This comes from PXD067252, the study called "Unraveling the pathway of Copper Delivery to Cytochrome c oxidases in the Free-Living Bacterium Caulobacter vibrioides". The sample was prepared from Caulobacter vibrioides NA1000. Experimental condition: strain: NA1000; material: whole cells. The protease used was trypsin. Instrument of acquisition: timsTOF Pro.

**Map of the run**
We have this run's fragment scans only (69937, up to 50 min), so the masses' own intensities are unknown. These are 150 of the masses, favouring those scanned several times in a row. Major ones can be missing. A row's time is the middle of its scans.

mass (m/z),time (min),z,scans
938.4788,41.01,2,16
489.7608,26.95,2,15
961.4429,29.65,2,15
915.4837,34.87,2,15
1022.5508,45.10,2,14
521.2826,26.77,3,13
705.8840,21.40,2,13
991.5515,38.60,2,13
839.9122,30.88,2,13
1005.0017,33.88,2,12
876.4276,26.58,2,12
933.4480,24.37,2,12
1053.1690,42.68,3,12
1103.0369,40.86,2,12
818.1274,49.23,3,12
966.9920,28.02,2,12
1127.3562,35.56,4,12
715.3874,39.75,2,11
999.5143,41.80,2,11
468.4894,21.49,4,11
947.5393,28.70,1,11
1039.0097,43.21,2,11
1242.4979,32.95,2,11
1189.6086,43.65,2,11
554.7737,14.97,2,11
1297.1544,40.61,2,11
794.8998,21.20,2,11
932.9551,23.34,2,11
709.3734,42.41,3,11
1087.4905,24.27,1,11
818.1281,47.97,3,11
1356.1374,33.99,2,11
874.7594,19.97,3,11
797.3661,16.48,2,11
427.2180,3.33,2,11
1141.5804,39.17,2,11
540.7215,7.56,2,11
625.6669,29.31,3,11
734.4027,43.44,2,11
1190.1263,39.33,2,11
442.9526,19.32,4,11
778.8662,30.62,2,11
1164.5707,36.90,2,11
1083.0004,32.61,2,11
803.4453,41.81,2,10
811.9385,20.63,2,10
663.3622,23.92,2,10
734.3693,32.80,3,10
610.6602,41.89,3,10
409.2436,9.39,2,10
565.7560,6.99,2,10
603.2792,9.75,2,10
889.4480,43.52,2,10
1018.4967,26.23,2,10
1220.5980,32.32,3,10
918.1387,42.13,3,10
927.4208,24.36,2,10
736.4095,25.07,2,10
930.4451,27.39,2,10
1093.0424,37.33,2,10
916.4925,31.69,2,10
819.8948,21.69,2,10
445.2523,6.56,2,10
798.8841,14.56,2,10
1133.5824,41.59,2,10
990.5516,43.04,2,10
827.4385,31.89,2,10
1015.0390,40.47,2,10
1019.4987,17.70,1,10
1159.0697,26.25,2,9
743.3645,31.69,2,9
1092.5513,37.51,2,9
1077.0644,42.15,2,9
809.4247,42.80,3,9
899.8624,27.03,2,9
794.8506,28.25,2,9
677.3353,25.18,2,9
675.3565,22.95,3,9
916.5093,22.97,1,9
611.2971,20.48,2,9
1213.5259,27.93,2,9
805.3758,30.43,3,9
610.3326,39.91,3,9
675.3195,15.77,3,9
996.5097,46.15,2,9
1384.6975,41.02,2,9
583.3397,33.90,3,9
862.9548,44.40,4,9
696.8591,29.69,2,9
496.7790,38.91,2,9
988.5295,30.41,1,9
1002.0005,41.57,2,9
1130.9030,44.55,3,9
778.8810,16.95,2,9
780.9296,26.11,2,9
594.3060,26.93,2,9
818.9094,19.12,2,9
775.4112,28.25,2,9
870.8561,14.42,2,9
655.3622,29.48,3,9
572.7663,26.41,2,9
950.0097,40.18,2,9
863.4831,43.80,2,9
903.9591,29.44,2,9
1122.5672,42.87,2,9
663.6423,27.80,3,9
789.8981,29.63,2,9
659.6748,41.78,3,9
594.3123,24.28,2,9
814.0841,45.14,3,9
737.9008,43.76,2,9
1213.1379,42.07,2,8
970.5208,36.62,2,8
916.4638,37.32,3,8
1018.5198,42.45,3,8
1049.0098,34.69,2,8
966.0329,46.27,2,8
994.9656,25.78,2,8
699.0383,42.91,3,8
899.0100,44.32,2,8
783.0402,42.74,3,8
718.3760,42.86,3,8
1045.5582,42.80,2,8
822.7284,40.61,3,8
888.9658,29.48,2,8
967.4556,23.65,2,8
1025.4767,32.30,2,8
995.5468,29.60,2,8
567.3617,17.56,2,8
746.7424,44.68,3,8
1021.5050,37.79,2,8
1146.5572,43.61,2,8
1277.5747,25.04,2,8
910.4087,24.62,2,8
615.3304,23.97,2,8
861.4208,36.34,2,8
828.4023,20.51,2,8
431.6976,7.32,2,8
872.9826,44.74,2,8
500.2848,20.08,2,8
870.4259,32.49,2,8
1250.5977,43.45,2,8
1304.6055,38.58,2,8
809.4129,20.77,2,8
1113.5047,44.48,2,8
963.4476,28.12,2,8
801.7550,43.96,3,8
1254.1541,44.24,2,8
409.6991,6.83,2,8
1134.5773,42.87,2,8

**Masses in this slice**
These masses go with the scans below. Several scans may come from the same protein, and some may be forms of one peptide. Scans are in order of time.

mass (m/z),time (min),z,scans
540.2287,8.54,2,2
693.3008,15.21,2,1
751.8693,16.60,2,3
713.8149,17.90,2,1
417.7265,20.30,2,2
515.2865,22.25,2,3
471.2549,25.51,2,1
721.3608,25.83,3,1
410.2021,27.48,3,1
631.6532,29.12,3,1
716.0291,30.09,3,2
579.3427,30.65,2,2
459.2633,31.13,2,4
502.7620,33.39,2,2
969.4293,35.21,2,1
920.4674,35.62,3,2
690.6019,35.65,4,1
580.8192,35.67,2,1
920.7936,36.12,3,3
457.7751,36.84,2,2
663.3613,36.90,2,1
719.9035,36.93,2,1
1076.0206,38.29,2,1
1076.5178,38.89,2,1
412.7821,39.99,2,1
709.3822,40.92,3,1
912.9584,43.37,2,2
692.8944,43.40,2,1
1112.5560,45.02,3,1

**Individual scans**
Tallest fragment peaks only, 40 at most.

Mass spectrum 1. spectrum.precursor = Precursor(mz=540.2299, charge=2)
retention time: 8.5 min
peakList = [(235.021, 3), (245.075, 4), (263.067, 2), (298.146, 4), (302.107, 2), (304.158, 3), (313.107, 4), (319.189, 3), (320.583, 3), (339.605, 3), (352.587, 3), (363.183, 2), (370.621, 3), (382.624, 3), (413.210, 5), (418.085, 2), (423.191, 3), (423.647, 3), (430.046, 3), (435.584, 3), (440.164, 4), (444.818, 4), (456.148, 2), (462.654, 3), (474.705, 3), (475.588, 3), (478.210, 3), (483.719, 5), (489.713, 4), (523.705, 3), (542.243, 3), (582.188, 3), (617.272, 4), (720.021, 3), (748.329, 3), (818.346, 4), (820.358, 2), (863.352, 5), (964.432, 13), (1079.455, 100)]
Explained peaks: y3+ +GMR at 363.183, y4+ +D at 478.210, y8+ at 964.432, b2+ +DE at 245.075, y5-NH3+ at 617.272, y7-NH3+ at 818.346, p+ at 1079.455
Candidate sequences:
1. DESNRDGMR (strong)
Protein: DNA gyrase subunit A (gyrA, A0A0H3C8L4)

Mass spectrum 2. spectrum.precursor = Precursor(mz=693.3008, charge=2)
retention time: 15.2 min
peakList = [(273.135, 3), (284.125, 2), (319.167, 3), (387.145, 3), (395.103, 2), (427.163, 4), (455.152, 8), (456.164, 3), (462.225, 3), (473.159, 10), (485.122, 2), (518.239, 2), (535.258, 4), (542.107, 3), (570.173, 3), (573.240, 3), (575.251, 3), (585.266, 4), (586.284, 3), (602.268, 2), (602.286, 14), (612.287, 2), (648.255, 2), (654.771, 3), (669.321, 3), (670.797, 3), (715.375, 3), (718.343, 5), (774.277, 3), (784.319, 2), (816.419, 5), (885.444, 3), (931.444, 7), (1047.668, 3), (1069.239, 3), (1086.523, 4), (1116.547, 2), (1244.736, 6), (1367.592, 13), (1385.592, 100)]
Explained peaks: y3+ +GSR at 319.167, y6+ +PAD at 602.286, y7+ +I at 715.375, y8+ +T at 816.419, y9+ +N[+0.9840] at 931.444, b4+ at 455.152, b5+ +N[+0.9840] at 570.173, b7+ +TI at 784.319, y6-NH3+ at 585.266, p+ at 1385.592
Candidate sequences:
1. SDDHN[+0.9840]TIPADGSR (strong)
Protein: DNA gyrase subunit A (gyrA, A0A0H3C8L4)

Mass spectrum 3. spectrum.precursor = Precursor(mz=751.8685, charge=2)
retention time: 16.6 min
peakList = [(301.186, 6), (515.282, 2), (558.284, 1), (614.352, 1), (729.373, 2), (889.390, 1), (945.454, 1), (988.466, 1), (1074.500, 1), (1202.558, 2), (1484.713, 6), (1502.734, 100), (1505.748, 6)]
Explained peaks: y3+ +PGK at 301.186, y5+ +EQ at 558.284, y8+ +DTD at 889.390, y9+ +V at 988.466, b5+ at 515.282, b6+ +V at 614.352, b7+ +D at 729.373, b9+ +TD at 945.454, b10+ +E at 1074.500, b11+ +Q at 1202.558, p+ at 1502.734
Candidate sequences:
1. KGTEVVDTDEQPGK (strong)
Protein: Acetyl-CoA acetyltransferase (CCNA_00938, A0A0H3C4Z7)

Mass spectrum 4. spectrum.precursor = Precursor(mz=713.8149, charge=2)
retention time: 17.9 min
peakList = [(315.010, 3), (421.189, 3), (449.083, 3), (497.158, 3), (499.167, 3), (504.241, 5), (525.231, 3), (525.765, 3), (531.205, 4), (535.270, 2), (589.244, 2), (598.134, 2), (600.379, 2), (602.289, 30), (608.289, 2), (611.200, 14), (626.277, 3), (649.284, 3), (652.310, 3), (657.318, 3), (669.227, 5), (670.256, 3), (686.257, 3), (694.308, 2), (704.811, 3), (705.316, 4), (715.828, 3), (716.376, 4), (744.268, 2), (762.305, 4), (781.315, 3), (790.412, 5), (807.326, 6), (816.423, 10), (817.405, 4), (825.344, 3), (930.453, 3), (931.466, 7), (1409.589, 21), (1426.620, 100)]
Against scan 2, this peptide measures about 41.03 Da heavier. Recurring here: scan 2's y6+ and y8+. Shifted by that mass: that scan's b5+ to 611.200, b7+ to 825.344.
Explained peaks: y6+ at 602.289, y8+ +TI at 816.423, y9+ +N at 930.453, y12++ +DDH at 649.284, b4+ at 497.158, b5+ +N at 611.200, b7+ +TI at 825.344, b7-H2O+ at 807.326, p-H2O++ at 704.811, p-H2O++ iso1 at 705.316
Candidate sequences:
1. [+42.0106]-SDDHNTIPADGSR (strong)
Protein: DNA gyrase subunit A (gyrA, A0A0H3C8L4)

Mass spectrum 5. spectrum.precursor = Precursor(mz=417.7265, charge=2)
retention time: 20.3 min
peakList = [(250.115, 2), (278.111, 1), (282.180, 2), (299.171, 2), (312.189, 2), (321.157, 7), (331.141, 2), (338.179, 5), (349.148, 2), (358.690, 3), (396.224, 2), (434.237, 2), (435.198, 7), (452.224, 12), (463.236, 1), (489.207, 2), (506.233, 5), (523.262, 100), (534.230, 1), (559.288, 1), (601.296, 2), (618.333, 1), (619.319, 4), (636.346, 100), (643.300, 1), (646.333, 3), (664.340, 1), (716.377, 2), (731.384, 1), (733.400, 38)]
Explained peaks: y2+ +YR at 338.179, y3+ +N at 452.224, y4+ +A at 523.262, y5+ +L at 636.346, y6+ +P at 733.400, b3+ +TPL at 312.189, y2-NH3+ at 321.157, y3-NH3+ at 435.198, y4-NH3+ at 506.233, y5-NH3+ at 619.319, y6-NH3+ at 716.377, y6-NH3++ at 358.690, b6-NH3+ at 643.300, int NY at 278.111, int PLA at 282.180, int LAN at 299.171, int ANY at 349.148, int PLAN at 396.224, int PLANY at 559.288
Candidate sequences:
1. TPLANYR (very strong)
Protein: DNA gyrase subunit A (gyrA, A0A0H3C8L4)

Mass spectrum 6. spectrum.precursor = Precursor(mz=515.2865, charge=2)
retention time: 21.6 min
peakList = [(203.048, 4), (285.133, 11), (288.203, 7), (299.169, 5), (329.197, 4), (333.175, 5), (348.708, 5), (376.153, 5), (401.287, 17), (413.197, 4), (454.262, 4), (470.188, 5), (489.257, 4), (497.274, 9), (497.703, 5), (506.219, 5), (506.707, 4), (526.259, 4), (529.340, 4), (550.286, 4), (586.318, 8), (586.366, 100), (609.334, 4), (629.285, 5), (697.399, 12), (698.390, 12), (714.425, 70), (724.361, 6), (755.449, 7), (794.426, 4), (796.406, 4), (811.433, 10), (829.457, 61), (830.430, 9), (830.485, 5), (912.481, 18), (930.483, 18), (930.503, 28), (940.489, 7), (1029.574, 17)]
Explained peaks: y2+ +IR at 288.203, y3+ +L at 401.287, y4+ +Q at 529.340, y5+ +G at 586.366, y6+ +Q at 714.425, y7+ +D at 829.457, y8+ +T at 930.503, b6+ at 629.285, y6-NH3+ at 697.399, y7-H2O+ at 811.433, y8-H2O+ at 912.481, b7-H2O+ at 724.361, p+ at 1029.574, int GQL at 299.169
Candidate sequences:
1. VTDQGQLIR (very strong)
Protein: DNA gyrase subunit A (gyrA, A0A0H3C8L4)

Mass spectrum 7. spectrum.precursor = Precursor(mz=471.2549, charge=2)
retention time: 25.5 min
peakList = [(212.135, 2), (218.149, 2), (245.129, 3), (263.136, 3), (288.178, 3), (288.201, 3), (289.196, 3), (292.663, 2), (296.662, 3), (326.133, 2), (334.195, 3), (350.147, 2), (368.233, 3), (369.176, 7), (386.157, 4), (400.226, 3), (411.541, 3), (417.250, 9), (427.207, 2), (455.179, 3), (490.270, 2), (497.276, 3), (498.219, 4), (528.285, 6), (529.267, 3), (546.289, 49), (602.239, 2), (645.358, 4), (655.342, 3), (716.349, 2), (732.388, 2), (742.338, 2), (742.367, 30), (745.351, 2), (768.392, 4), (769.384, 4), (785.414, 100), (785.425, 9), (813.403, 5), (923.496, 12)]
Explained peaks: y2+ +LR at 288.201, y3+ +E at 417.250, y4+ +E at 546.289, y5+ +V at 645.358, y7+ +AS[-18.0106] at 785.414, y3-NH3+ at 400.226, y4-H2O+ at 528.285, y4-NH3+ at 529.267, y7-NH3+ at 768.392, int AS[-18.0106]VE at 369.176
Candidate sequences:
1. GVAS[-18.0106]VEELR (weak)
Protein: DNA gyrase subunit A (gyrA, A0A0H3C8L4), if the peptide is right

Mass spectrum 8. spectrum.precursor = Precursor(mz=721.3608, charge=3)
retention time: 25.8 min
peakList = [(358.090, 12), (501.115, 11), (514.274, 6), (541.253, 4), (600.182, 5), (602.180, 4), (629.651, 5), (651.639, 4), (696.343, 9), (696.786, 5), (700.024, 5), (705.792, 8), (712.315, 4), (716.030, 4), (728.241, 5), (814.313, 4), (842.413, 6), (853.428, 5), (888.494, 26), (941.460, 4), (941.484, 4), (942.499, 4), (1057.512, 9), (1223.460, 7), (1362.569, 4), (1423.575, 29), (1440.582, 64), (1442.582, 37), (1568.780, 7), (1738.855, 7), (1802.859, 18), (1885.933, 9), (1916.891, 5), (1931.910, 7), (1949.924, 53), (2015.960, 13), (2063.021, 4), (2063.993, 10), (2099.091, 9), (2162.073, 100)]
Explained peaks: y7+ at 888.494, y13+ at 1568.780, y15+ +SM[+15.9949] at 1802.859, y16+ +F at 1949.924, y17+ +L at 2063.021, b16+ at 1916.891, b17+ +V at 2015.960, y15-CH4SO+ at 1738.855, y16-H2O+ at 1931.910, p-CH4SO+++ at 700.024, p+ at 2162.073
Candidate sequences:
1. VLFSM[+15.9949]HEQGQTPERPYVK (strong)
Protein: DNA gyrase subunit A (gyrA, A0A0H3C8L4)

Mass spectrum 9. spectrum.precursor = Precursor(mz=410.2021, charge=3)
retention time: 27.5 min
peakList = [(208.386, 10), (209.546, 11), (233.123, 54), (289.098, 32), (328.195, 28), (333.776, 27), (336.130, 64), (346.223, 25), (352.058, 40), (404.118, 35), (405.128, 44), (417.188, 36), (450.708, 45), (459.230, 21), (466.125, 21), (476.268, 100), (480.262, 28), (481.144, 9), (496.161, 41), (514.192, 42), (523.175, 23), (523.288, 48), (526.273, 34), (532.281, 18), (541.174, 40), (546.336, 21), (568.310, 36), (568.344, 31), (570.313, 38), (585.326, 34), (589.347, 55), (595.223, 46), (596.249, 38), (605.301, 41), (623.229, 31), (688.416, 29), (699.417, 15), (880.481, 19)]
Explained peaks: y4+ at 476.268, y5+ +L at 589.347, y6+ +V at 688.416, b2+ +C[+57.0215]Q at 289.098, b3+ +D at 404.118, b4+ +H at 541.174, y3-NH3+ at 328.195, y4-NH3+ at 459.230, y9-NH3++ at 526.273, b4-H2O+ at 523.175, b5-NH3+ at 623.229
Candidate sequences:
1. C[+57.0215]QDHVLMLGR (very strong)
Protein: Hypoxia transcriptional regulator FixK (fixK, A0A0H3C6K6)

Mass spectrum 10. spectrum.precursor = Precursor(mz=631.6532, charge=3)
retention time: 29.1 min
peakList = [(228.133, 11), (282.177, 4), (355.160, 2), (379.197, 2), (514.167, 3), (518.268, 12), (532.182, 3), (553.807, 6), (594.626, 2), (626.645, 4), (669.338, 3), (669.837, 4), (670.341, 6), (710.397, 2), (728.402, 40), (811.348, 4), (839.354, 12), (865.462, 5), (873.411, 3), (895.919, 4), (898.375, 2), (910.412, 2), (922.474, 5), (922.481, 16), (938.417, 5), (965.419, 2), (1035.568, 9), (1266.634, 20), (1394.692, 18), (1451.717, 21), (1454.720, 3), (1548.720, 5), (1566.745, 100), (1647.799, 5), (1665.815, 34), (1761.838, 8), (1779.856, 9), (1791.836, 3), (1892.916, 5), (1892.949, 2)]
Explained peaks: y6+ at 518.268, y8+ +PI at 728.402, y9+ +H at 865.462, y10+ +G at 922.481, y11+ +L at 1035.568, y12++ +A at 553.807, y13+ +C[+57.0215] at 1266.634, y14++ +A at 669.338, y15+ +G at 1394.692, y16+ +G at 1451.717, y17+ +N[+0.9840] at 1566.745, y18+ +V at 1665.815, y19+ +N at 1779.856, b2+ +LN at 228.133, b18+ at 1647.799, y8-H2O+ at 710.397, y17-H2O+ at 1548.720, y19-H2O+ at 1761.838, y14++ iso1 at 669.837, y14++ iso2 at 670.341
Candidate sequences:
1. LNVN[+0.9840]GGAC[+57.0215]ALGHPIGASGAR (strong)
2. LNVNGGAC[+57.0215]ALGHPIGASGAR via the M+1 peak (very weak)
Protein: Acetyl-CoA acetyltransferase (CCNA_00938, A0A0H3C4Z7)

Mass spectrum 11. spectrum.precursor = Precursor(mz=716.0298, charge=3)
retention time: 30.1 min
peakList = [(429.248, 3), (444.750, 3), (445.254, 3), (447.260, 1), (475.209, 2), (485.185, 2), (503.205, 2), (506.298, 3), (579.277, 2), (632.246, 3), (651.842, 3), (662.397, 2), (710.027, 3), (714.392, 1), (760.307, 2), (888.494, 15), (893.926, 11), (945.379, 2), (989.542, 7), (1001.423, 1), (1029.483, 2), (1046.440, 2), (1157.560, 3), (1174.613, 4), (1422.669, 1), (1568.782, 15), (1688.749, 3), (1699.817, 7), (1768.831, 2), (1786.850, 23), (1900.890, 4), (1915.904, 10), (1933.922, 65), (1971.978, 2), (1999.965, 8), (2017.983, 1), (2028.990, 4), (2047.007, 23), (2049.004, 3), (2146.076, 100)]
Against scan 8, this peptide measures about 15.99 Da lighter. Recurring here: that scan's y7+ and y13+. Shifted by that mass: scan 8's b16+ to 1900.890, b17+ to 1999.965, y15+ to 1786.850, y16+ to 1933.922, y17+ to 2047.007.
Explained peaks: y4+ at 506.298, y5+ +R at 662.397, y7+ +PE at 888.494, y7++ at 444.750, y8+ +T at 989.542, y10+ +GQ at 1174.613, y11++ +Q at 651.842, y13+ +HE at 1568.782, y14+ +M at 1699.817, y15+ +S at 1786.850, y15++ at 893.926, y16+ +F at 1933.922, y17+ +L at 2047.007, b4+ at 447.260, b9+ at 1029.483, b10++ +Q at 579.277, b16+ at 1900.890, b17+ +V at 1999.965, y15-H2O+ at 1768.831, y16-H2O+ at 1915.904, y17-H2O+ at 2028.990, b4-H2O+ at 429.248, a17+ at 1971.978, p-H2O+++ at 710.027, p+ at 2146.076, int SMHE at 485.185, int FSMH at 503.205
Candidate sequences:
1. VLFSMHEQGQTPERPYVK (very strong)
Protein: DNA gyrase subunit A (gyrA, A0A0H3C8L4)

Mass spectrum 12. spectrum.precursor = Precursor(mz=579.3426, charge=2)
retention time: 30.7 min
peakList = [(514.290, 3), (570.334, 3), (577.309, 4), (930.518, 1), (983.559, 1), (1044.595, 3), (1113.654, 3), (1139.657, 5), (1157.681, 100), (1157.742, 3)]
Explained peaks: y5+ at 577.309, y9+ at 1044.595, b9+ at 983.559, y8-NH3+ at 930.518, y9-NH3++ at 514.290, p-H2O++ at 570.334, p+ at 1157.681
Candidate sequences:
1. IPTLRPAFSR (strong)
Protein: Acetyl-CoA acetyltransferase (CCNA_00938, A0A0H3C4Z7)

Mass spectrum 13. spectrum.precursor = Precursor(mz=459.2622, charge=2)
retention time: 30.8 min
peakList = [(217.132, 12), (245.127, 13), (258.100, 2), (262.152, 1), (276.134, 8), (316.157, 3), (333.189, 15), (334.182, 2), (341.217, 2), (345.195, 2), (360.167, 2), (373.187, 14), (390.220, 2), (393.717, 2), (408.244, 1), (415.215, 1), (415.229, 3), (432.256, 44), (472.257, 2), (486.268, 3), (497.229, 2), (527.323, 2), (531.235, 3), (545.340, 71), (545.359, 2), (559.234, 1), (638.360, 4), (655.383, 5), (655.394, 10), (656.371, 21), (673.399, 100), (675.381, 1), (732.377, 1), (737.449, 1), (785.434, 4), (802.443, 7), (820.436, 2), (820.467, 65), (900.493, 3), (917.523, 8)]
Explained peaks: y3+ +TGR at 333.189, y4+ +V at 432.256, y5+ +L at 545.340, y6+ +Q at 673.399, y7+ +F at 820.467, b2+ +PF at 245.127, b3+ +Q at 373.187, b4+ +L at 486.268, y4-NH3+ at 415.229, y6-H2O+ at 655.383, y6-NH3+ at 656.371, a2+ at 217.132, a3+ at 345.195, p+ at 917.523, int FQ at 276.134, int QLV at 341.217
Candidate sequences:
1. PFQLVTGR (strong)
Protein: S-(hydroxymethyl)glutathione dehydrogenase (CCNA_02601, A0A0H3CCJ0)

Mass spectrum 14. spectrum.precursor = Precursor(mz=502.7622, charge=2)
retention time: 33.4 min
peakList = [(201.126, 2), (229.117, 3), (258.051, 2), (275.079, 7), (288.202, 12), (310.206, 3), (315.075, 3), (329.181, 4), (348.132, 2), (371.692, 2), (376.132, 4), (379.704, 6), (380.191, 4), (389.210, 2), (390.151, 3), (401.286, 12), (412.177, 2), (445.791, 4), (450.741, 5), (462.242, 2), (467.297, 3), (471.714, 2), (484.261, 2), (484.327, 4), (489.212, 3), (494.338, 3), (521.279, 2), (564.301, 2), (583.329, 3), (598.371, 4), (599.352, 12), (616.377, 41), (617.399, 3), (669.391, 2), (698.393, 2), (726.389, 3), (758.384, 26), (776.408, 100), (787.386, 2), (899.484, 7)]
Explained peaks: y2+ +LR at 288.202, y3+ +L at 401.286, y5+ +NT at 616.377, y6+ +C[+57.0215] at 776.408, b2+ +DI at 229.117, y4-H2O+ at 484.327, y5-H2O+ at 598.371, y5-NH3+ at 599.352, y6-H2O++ at 379.704, y6-NH3++ at 380.191, a2+ at 201.126, int C[+57.0215]N at 275.079, int NTL at 329.181, int IC[+57.0215]NT at 489.212
Candidate sequences:
1. DIC[+57.0215]NTLLR (very strong)
Protein: Uncharacterized protein (CCNA_00076, A0A0H3C5W4)

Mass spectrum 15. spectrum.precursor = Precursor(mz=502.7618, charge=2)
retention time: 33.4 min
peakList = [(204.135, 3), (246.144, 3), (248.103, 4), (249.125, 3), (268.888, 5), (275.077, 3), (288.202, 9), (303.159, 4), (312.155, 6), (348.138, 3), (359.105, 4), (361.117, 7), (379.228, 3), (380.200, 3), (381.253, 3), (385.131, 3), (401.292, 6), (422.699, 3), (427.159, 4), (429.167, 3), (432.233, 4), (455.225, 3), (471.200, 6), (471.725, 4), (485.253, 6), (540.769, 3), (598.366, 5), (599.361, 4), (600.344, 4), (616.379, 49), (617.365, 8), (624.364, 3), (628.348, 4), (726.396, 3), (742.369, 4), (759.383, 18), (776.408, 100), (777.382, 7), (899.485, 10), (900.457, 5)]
The same precursor as scan 14 and at about the same time. Shared peaks include scan 14's y2+, y3+, y5+ and y6+.
Explained peaks: y2+ +LR at 288.202, y3+ +L at 401.292, y5+ +NT at 616.379, y6+ +C[+57.0215] at 776.408, y5-H2O+ at 598.366, y5-NH3+ at 599.361, y6-NH3+ at 759.383, y6-NH3++ at 380.200
Candidate sequences:
1. DIC[+57.0215]NTLLR (strong)
Protein: Uncharacterized protein (CCNA_00076, A0A0H3C5W4)

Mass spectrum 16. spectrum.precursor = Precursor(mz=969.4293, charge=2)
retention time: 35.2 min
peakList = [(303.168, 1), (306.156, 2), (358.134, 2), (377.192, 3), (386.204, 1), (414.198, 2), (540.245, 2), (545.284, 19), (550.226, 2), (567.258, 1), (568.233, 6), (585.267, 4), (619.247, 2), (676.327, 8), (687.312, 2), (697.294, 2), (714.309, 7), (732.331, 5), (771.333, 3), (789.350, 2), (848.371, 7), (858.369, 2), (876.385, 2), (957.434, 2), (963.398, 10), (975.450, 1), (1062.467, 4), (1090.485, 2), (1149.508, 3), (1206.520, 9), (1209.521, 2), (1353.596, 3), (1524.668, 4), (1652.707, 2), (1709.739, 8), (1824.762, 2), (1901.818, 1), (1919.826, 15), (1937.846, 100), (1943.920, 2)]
Explained peaks: y2+ +MR at 306.156, y3+ +A at 377.192, y5+ +PA at 545.284, y6+ +M at 676.327, y8+ +GD at 848.371, y9+ +D at 963.398, y10+ +V at 1062.467, y11+ +S at 1149.508, y12+ +G at 1206.520, y13+ +F at 1353.596, y15+ +GN at 1524.668, y16+ +Q at 1652.707, y17+ +G at 1709.739, y18+ +D at 1824.762, b4+ at 414.198, b6+ +GN at 585.267, b7+ +F at 732.331, b8+ +G at 789.350, b9+ +S at 876.385, b10+ +V at 975.450, b11+ +D at 1090.485, b6-H2O+ at 567.258, b6-NH3+ at 568.233, b7-H2O+ at 714.309, b8-H2O+ at 771.333, b9-H2O+ at 858.369, b10-H2O+ at 957.434, a4+ at 386.204, p+ at 1937.846, int DGQG at 358.134
Candidate sequences:
1. IDGQGNFGSVDGDMPAAMR (very strong)
Protein: DNA gyrase subunit A (gyrA, A0A0H3C8L4)

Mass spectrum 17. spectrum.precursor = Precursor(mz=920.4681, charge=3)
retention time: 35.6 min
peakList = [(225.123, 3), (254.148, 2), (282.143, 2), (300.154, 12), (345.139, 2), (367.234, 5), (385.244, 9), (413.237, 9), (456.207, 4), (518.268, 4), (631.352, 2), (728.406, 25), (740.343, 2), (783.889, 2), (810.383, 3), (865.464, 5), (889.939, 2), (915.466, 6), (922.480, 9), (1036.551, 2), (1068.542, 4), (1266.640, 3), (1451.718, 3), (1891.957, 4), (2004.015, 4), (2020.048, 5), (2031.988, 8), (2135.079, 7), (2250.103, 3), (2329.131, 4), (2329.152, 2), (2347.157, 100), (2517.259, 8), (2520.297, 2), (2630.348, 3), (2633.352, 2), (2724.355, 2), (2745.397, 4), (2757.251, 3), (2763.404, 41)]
Against scan 10, the neutral mass is about 866.44 Da heavier. Recurring here: scan 10's y6+, y8+, y9+, y10+, y13+ and y16+.
Explained peaks: y6+ at 518.268, y7+ +I at 631.352, y8+ +P at 728.406, y9+ +H at 865.464, y10+ +G at 922.480, y13+ +C[+57.0215]AL at 1266.640, y16+ +GGA at 1451.718, y19++ +NVN at 889.939, y20+ +L at 1891.957, y21+ +K at 2020.048, y22+ +D at 2135.079, y23+ +D at 2250.103, y24+ +P at 2347.157, y26+ +GI at 2517.259, y27+ +L at 2630.348, b3+ +ELG at 300.154, b4+ +I at 413.237, b7+ +PDD at 740.343, b20+ at 2031.988, y24-H2O+ at 2329.152, b2-H2O+ at 225.123, b3-H2O+ at 282.143, a4+ at 385.244, int PDDK at 456.207
Candidate sequences:
1. ELGIPDDKLNVNGGAC[+57.0215]ALGHPIGASGAR (very strong)
Protein: Acetyl-CoA acetyltransferase (CCNA_00938, A0A0H3C4Z7)

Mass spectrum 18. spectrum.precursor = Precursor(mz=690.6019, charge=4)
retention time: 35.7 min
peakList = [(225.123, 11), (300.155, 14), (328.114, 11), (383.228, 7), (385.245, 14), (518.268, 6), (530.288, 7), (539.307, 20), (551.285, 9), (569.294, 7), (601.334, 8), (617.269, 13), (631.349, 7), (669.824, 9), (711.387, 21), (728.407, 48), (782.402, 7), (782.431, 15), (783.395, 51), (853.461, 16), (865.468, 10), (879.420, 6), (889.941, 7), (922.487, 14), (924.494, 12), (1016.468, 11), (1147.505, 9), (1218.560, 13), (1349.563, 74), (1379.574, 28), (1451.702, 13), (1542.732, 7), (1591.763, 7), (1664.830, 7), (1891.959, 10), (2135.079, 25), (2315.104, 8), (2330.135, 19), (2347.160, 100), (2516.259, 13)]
Same neutral mass as scan 17, at another charge and at about the same time. Recurring here: scan 17's y7+, y8+, y9+, y10+, y19++, y20+, y22+ and y24+.
Explained peaks: y6+ at 518.268, y7+ +I at 631.349, y8+ +P at 728.407, y9+ +H at 865.468, y10+ +G at 922.487, y18+ at 1664.830, y19++ +N at 889.941, y20+ +L at 1891.959, y22+ +DK at 2135.079, y24+ +PD at 2347.160, b3+ +ELG at 300.155, y24-NH3+ at 2330.135, b2-H2O+ at 225.123, int PDD at 328.114, int PDDKL at 569.294
Candidate sequences:
1. ELGIPDDKLNVNGGAC[+57.0215]ALGHPIGASGAR (strong)
Protein: Acetyl-CoA acetyltransferase (CCNA_00938, A0A0H3C4Z7)

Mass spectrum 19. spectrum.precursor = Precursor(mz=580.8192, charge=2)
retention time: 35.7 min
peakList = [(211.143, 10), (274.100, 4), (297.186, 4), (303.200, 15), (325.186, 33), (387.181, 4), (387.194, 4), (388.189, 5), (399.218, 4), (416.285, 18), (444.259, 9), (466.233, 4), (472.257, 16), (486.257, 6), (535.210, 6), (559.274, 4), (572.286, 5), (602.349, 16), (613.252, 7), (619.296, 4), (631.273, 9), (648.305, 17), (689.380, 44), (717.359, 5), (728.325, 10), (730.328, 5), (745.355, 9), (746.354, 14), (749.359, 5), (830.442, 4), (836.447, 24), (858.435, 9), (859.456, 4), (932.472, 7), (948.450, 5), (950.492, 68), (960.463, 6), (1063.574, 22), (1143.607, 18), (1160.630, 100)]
Explained peaks: y3+ +VGK at 303.200, y4+ +L at 416.285, y6+ +GE at 602.349, y7+ +S at 689.380, y8+ +F at 836.447, y9+ +N at 950.492, y10+ +L at 1063.574, b2+ +PL at 211.143, b3+ +N at 325.186, b4+ +F at 472.257, b7+ +SGE at 745.355, b8+ +L at 858.435, y9-H2O+ at 932.472, b7-NH3+ at 728.325, a4+ at 444.259, a7+ at 717.359, a8+ at 830.442, p+ at 1160.630
Candidate sequences:
1. PLNFSGELVGK (very strong)
Protein: Uncharacterized protein (CCNA_00076, A0A0H3C5W4)

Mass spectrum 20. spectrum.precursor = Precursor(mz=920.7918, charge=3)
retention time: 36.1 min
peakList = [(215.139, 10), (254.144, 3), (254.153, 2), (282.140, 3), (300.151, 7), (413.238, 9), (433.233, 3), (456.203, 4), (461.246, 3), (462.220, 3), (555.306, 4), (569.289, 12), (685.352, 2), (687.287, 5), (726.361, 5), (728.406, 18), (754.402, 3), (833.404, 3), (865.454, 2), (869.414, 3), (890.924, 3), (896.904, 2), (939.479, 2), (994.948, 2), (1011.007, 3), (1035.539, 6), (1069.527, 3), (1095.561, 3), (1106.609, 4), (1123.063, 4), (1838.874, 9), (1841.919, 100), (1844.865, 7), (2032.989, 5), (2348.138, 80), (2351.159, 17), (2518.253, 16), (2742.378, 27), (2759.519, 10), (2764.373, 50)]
Relative to scan 17, this peptide measures about 0.97 Da heavier. The peaks in common include scan 17's b3+, b4+, y8+ and y9+. Shifted by that mass: scan 17's b20+ to 2032.989, y24+ to 2348.138, y26+ to 2518.253.
Explained peaks: y5+ at 461.246, y8+ +PIG at 728.406, y9+ +H at 865.454, y9++ at 433.233, y12+ +ALG at 1106.609, y16++ at 726.361, y18++ +VN[+0.9840] at 833.404, y21++ +KLN at 1011.007, y24+ +PDD at 2348.138, y26+ +GI at 2518.253, b3+ +ELG at 300.151, b4+ +I at 413.238, b10+ at 1095.561, b18+ at 1838.874, b20+ +GH at 2032.989, b3-H2O+ at 282.140, a2+ at 215.139, int PDDKL at 569.289
Candidate sequences:
1. ELGIPDDKLNVN[+0.9840]GGAC[+57.0215]ALGHPIGASGAR (strong)
Protein: Acetyl-CoA acetyltransferase (CCNA_00938, A0A0H3C4Z7)

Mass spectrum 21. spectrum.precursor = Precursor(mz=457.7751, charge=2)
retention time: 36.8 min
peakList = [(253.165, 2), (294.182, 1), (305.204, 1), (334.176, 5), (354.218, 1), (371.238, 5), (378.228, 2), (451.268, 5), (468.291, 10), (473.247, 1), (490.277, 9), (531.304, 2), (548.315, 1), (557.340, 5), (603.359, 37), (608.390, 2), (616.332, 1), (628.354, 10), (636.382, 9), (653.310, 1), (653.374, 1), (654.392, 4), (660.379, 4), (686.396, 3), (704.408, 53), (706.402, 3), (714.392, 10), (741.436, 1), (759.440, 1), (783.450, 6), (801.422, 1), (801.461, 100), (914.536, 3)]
Explained peaks: y3+ +PAF at 334.176, y4+ +R at 490.277, y5+ +L at 603.359, y6+ +T at 704.408, y7+ +P at 801.461, y4-NH3+ at 473.247, y6-H2O+ at 686.396, y7-H2O+ at 783.450, b3-H2O+ at 294.182, int TLR at 371.238, int PTLR at 468.291, int PTLRPA at 636.382
Candidate sequences:
1. IPTLRPAF (very strong)
Protein: Acetyl-CoA acetyltransferase (CCNA_00938, A0A0H3C4Z7)

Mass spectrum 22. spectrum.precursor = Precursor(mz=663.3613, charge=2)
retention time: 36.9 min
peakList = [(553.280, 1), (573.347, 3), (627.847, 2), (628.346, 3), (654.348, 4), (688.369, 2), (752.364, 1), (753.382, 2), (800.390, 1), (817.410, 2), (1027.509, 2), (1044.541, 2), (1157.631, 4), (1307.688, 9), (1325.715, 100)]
Explained peaks: y4+ at 573.347, y5+ +D at 688.369, y6+ +E at 817.410, y8+ +NI at 1044.541, y9+ +I at 1157.631, y10++ +P at 627.847, b7+ at 753.382, y6-NH3+ at 800.390, y8-NH3+ at 1027.509, p-H2O++ at 654.348, p+ at 1325.715
Candidate sequences:
1. APINIEDELRR (very strong)
Protein: DNA gyrase subunit A (gyrA, A0A0H3C8L4)

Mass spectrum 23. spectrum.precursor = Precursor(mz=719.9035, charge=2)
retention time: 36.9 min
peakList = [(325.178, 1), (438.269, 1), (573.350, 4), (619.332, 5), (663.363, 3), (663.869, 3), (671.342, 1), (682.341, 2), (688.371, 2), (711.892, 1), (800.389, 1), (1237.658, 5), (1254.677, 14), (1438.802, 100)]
Explained peaks: y4+ at 573.350, y5+ +D at 688.371, y10+ at 1254.677, y11++ +A at 663.363, y5-NH3+ at 671.342, y6-NH3+ at 800.389, y10-NH3+ at 1237.658, y10-NH3++ at 619.332, p+ at 1438.802, int PINI at 438.269, int PINIED at 682.341, y11++ iso1 at 663.869
Candidate sequences:
1. IAPINIEDELRR (strong)
Protein: DNA gyrase subunit A (gyrA, A0A0H3C8L4)

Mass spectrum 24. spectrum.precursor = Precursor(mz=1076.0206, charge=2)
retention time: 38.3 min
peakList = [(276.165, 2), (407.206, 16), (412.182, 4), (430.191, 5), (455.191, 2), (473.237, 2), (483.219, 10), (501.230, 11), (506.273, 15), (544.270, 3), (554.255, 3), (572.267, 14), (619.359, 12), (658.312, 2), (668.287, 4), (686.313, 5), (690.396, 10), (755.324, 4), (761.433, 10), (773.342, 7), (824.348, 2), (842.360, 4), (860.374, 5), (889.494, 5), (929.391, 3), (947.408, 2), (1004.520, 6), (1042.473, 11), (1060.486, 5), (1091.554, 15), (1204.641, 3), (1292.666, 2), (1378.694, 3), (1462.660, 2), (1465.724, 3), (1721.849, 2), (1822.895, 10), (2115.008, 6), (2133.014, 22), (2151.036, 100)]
Explained peaks: y2+ +TR at 276.165, y3+ +M at 407.206, y4+ +V at 506.273, y5+ +L at 619.359, y6+ +A at 690.396, y7+ +A at 761.433, y9+ +GA at 889.494, y10+ +D at 1004.520, y11+ +S at 1091.554, y12+ +I at 1204.641, y14+ +SS at 1378.694, y15+ +S at 1465.724, y18+ +AAN at 1721.849, y19+ +T at 1822.895, b5+ at 430.191, b6+ +A at 501.230, b7+ +A at 572.267, b8+ +N at 686.313, b9+ +S at 773.342, b10+ +S at 860.374, b11+ +S at 947.408, b12+ +I at 1060.486, b5-H2O+ at 412.182, b6-H2O+ at 483.219, b7-H2O+ at 554.255, b9-H2O+ at 755.324, b10-H2O+ at 842.360, b11-H2O+ at 929.391, b12-H2O+ at 1042.473, a6+ at 473.237, a7+ at 544.270, a8+ at 658.312, p+ at 2151.036
Candidate sequences:
1. DGGVTAANSSSISDGAAALVMTR (very strong)
Protein: Acetyl-CoA acetyltransferase (CCNA_00938, A0A0H3C4Z7)

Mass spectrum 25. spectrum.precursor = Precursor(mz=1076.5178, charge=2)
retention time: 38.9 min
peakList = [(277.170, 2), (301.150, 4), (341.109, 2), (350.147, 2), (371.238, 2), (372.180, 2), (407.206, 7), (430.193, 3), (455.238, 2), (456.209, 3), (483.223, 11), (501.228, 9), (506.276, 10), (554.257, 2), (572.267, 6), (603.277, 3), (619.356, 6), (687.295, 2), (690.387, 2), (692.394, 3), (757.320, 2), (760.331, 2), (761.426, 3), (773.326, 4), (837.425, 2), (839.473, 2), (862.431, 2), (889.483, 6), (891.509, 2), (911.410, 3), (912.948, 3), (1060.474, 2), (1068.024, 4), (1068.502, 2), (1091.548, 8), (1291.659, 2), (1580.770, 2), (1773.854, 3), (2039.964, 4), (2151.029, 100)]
Against scan 24, the neutral mass is about 0.99 Da heavier. Shared peaks include that scan's b7+, y3+, y4+, y5+, y6+, y7+, y9+ and y11+. Moved by the same mass: scan 24's b8+ to 687.295.
Explained peaks: y3+ +MTR at 407.206, y4+ +V at 506.276, y5+ +L at 619.356, y6+ +A at 690.387, y7+ +A at 761.426, y9+ +GA at 889.483, y11+ +SD at 1091.548, y13+ +SI at 1291.659, y16+ +N[+0.9840]SS at 1580.770, b5+ at 430.193, b6+ +A at 501.228, b7+ +A at 572.267, b8+ +N[+0.9840] at 687.295, b6-H2O+ at 483.223, b7-H2O+ at 554.257
Candidate sequences:
1. DGGVTAAN[+0.9840]SSSISDGAAALVMTR (moderate)
2. DGGVTAANSSSISDGAAALVMTR via the M+1 peak (very weak)
Protein: Acetyl-CoA acetyltransferase (CCNA_00938, A0A0H3C4Z7)

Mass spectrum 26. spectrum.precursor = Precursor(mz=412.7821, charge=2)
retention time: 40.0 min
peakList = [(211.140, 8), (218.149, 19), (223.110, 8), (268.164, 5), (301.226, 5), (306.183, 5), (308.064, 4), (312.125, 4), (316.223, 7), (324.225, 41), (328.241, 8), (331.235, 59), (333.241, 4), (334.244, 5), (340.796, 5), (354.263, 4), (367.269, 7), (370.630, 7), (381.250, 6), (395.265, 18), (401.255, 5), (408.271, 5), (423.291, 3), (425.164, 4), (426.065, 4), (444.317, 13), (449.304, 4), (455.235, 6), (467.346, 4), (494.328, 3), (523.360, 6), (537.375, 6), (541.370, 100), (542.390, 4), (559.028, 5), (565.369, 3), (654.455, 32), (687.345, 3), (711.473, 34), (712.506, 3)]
Explained peaks: y2+ +AK at 218.149, y3+ +L at 331.235, y4+ +I at 444.317, y5+ +P at 541.370, y6+ +L at 654.455, y7+ +G at 711.473, b4+ at 381.250, b5+ +I at 494.328, int GLP at 268.164, int LPI at 324.225, int PILA at 395.265
Candidate sequences:
1. LGLPILAK (very strong)
Protein: Acetyl-CoA acetyltransferase (CCNA_00938, A0A0H3C4Z7)

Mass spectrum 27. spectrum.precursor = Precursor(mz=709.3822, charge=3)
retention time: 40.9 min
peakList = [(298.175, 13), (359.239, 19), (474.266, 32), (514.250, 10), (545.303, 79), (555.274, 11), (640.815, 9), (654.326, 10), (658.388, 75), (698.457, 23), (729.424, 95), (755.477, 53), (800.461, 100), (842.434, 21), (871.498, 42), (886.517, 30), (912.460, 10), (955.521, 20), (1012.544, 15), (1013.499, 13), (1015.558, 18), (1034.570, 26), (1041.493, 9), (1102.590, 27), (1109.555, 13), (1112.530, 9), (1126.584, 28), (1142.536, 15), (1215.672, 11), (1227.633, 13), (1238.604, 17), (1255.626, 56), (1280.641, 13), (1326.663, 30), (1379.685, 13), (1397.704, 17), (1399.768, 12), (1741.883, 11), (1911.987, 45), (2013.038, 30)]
Explained peaks: y3+ +AIR at 359.239, y4+ +D at 474.266, y5+ +A at 545.303, y6+ +L at 658.388, y7+ +A at 729.424, y8+ +A at 800.461, y9+ +A at 871.498, y17+ at 1741.883, y19+ +GL at 1911.987, y20+ +T at 2013.038, b8+ at 842.434, b9+ +I at 955.521, b10+ +G at 1012.544, b11+ +N at 1126.584, b12+ +E at 1255.626, b13+ +A at 1326.663, b14+ +A at 1397.704, b11-NH3+ at 1109.555, b12-NH3+ at 1238.604, b14-H2O+ at 1379.685, a12+ at 1227.633
Candidate sequences:
1. LTGLGRDEIGNEAAALADAIR (very strong)
Protein: DNA gyrase subunit A (gyrA, A0A0H3C8L4)
Likely also present: TTISEMGPLLLSR [z=2] - y6+ at 698.457, y7+ at 755.477, y8+ at 886.517, y9+ at 1015.558, y10+ at 1102.590, y11+ at 1215.672

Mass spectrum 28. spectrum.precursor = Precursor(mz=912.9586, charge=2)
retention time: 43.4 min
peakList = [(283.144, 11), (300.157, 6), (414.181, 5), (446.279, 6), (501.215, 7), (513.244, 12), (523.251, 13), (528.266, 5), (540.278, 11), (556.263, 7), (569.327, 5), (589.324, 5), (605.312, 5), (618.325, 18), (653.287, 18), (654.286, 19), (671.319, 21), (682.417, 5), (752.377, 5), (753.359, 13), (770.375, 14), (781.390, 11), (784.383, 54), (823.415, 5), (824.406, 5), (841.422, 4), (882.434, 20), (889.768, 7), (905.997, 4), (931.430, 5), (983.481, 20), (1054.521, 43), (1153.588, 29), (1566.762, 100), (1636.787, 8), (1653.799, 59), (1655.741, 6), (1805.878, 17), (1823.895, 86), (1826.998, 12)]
Explained peaks: no ion series assigned
Candidate sequences: unassigned
Part of the spectrum fits: AVSPANMVATTYGDWLK [z=2] - y3+ at 446.279, b6+ at 540.278, y5+ at 618.325, b7+ at 671.319, y6+ at 781.390, b9+ at 841.422, y7+ at 882.434, y8+ at 983.481, y9+ at 1054.521, y10+ at 1153.588, y14+ at 1566.762, y15+ at 1653.799

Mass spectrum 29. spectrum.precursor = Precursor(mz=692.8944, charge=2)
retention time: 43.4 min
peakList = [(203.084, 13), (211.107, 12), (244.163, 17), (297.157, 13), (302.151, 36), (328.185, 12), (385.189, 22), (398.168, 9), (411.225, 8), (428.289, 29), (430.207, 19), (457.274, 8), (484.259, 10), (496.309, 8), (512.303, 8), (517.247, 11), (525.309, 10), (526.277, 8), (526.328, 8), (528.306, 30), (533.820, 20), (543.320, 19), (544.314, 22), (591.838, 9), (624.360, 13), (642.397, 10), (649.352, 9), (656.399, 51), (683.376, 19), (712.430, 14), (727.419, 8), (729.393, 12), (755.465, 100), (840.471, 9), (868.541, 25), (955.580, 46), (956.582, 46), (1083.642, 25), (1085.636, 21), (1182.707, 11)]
Explained peaks: y2+ +PK at 244.163, y4+ +LA at 428.289, y5+ +D at 543.320, y6+ +I at 656.399, y7+ +V at 755.465, y8+ +L at 868.541, y9+ +S at 955.580, y10+ +Q at 1083.642, y11+ +V at 1182.707, b2+ +MA at 203.084, b3+ +V at 302.151, b4+ +Q at 430.207, b5+ +S at 517.247, b7+ +LV at 729.393, y5-H2O+ at 525.309, y5-NH3+ at 526.277, y10-NH3++ at 533.820, int VID at 328.185, y9+ iso1 at 956.582
Candidate sequences:
1. MAVQSLVIDLAPK (very strong)
Protein: CAAX amino terminal protease family (CCNA_02621, A0A0H3CB38)

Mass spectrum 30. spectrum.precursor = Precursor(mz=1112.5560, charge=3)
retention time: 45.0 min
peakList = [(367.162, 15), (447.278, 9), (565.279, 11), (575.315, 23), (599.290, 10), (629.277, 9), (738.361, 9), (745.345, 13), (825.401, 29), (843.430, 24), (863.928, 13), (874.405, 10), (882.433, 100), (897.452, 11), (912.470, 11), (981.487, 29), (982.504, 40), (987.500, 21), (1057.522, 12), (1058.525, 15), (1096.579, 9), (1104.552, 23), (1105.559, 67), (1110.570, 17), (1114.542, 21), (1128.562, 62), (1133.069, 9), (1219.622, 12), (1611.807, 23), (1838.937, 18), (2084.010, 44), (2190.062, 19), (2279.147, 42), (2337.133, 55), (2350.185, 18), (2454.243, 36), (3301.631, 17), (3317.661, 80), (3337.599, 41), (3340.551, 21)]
Explained peaks: y5+ at 575.315, y7+ +SY at 825.401, y8+ +G at 882.433, y9+ +V at 981.487, y17++ at 912.470, y21++ at 1104.552, y22+ +A at 2279.147, y23+ +A at 2350.185, b8+ at 745.345, b11+ +QLA at 1057.522, b12+ +A at 1128.562, b17+ at 1611.807, b19+ +NL at 1838.937, b21+ +NM at 2084.010, b25+ at 2454.243, y19-H2O++ at 982.504, y21-H2O+ at 2190.062, b7-H2O+ at 599.290, b12-H2O+ at 1110.570, b24-H2O+ at 2337.133, b11+ iso1 at 1058.525
Candidate sequences:
1. AGATTNTQQLAAPESAVNLNMGTLVGSYESIAR (strong)
Protein: Pyrimidine monooxygenase RutA (rutA, B8H1Q4)

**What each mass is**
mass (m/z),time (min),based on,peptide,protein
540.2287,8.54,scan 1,DESNRDGMR,gyrA
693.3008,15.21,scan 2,SDDHN[+0.9840]TIPADGSR,gyrA
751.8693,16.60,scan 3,KGTEVVDTDEQPGK,Acetyl-CoA acetyltransferase (A0A0H3C4Z7)
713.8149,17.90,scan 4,[+42.0106]-SDDHNTIPADGSR,gyrA
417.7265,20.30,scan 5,TPLANYR,gyrA
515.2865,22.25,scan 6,VTDQGQLIR,gyrA
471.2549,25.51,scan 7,GVAS[-18.0106]VEELR (uncertain),"gyrA, if the peptide is right"
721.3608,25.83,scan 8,VLFSM[+15.9949]HEQGQTPERPYVK,gyrA
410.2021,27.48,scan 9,C[+57.0215]QDHVLMLGR,fixK
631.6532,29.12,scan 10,LNVN[+0.9840]GGAC[+57.0215]ALGHPIGASGAR,Acetyl-CoA acetyltransferase (A0A0H3C4Z7)
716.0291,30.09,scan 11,VLFSMHEQGQTPERPYVK,gyrA
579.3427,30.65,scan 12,IPTLRPAFSR,Acetyl-CoA acetyltransferase (A0A0H3C4Z7)
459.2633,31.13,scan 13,PFQLVTGR,S-(hydroxymethyl)glutathione dehydrogenase (A0A0H3CCJ0)
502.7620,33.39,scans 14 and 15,DIC[+57.0215]NTLLR,Uncharacterized protein (A0A0H3C5W4)
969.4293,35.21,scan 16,IDGQGNFGSVDGDMPAAMR,gyrA
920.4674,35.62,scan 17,ELGIPDDKLNVNGGAC[+57.0215]ALGHPIGASGAR,Acetyl-CoA acetyltransferase (A0A0H3C4Z7)
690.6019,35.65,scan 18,ELGIPDDKLNVNGGAC[+57.0215]ALGHPIGASGAR,Acetyl-CoA acetyltransferase (A0A0H3C4Z7)
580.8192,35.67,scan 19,PLNFSGELVGK,Uncharacterized protein (A0A0H3C5W4)
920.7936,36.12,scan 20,ELGIPDDKLNVN[+0.9840]GGAC[+57.0215]ALGHPIGASGAR,Acetyl-CoA acetyltransferase (A0A0H3C4Z7)
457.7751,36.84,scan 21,IPTLRPAF,Acetyl-CoA acetyltransferase (A0A0H3C4Z7)
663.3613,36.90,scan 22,APINIEDELRR,gyrA
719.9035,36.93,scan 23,IAPINIEDELRR,gyrA
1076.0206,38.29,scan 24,DGGVTAANSSSISDGAAALVMTR,Acetyl-CoA acetyltransferase (A0A0H3C4Z7)
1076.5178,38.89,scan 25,DGGVTAAN[+0.9840]SSSISDGAAALVMTR (uncertain),Acetyl-CoA acetyltransferase (A0A0H3C4Z7)
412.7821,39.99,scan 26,LGLPILAK,Acetyl-CoA acetyltransferase (A0A0H3C4Z7)
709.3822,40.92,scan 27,LTGLGRDEIGNEAAALADAIR,gyrA
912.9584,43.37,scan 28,no label,-
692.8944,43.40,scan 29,MAVQSLVIDLAPK,CAAX amino terminal protease family (A0A0H3CB38)
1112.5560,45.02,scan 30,AGATTNTQQLAAPESAVNLNMGTLVGSYESIAR,rutA

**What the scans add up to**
- Scans 1, 2, 4, 5, 6, 8, 11, 16, 22, 23 and 27: 9 peptides of DNA gyrase subunit A (gyrA, A0A0H3C8L4). These scans cover residues 2-14, 17-28, 57-74, 112-130, 302-310, 466-486, 552-558 and 859-867 of its 919 residues. Scan 7 may belong here too.
- Scans 3, 10, 12, 17, 18, 20, 21, 24, 25 and 26: 7 peptides of Acetyl-CoA acetyltransferase (CCNA_00938, A0A0H3C4Z7). These scans cover residues 212-225, 231-263, 270-277 and 332-359 of its 395 residues.
- Scans 14, 15 and 19: 2 peptides of Uncharacterized protein (CCNA_00076, A0A0H3C5W4). These scans cover residues 38-48 and 65-72 of its 127 residues.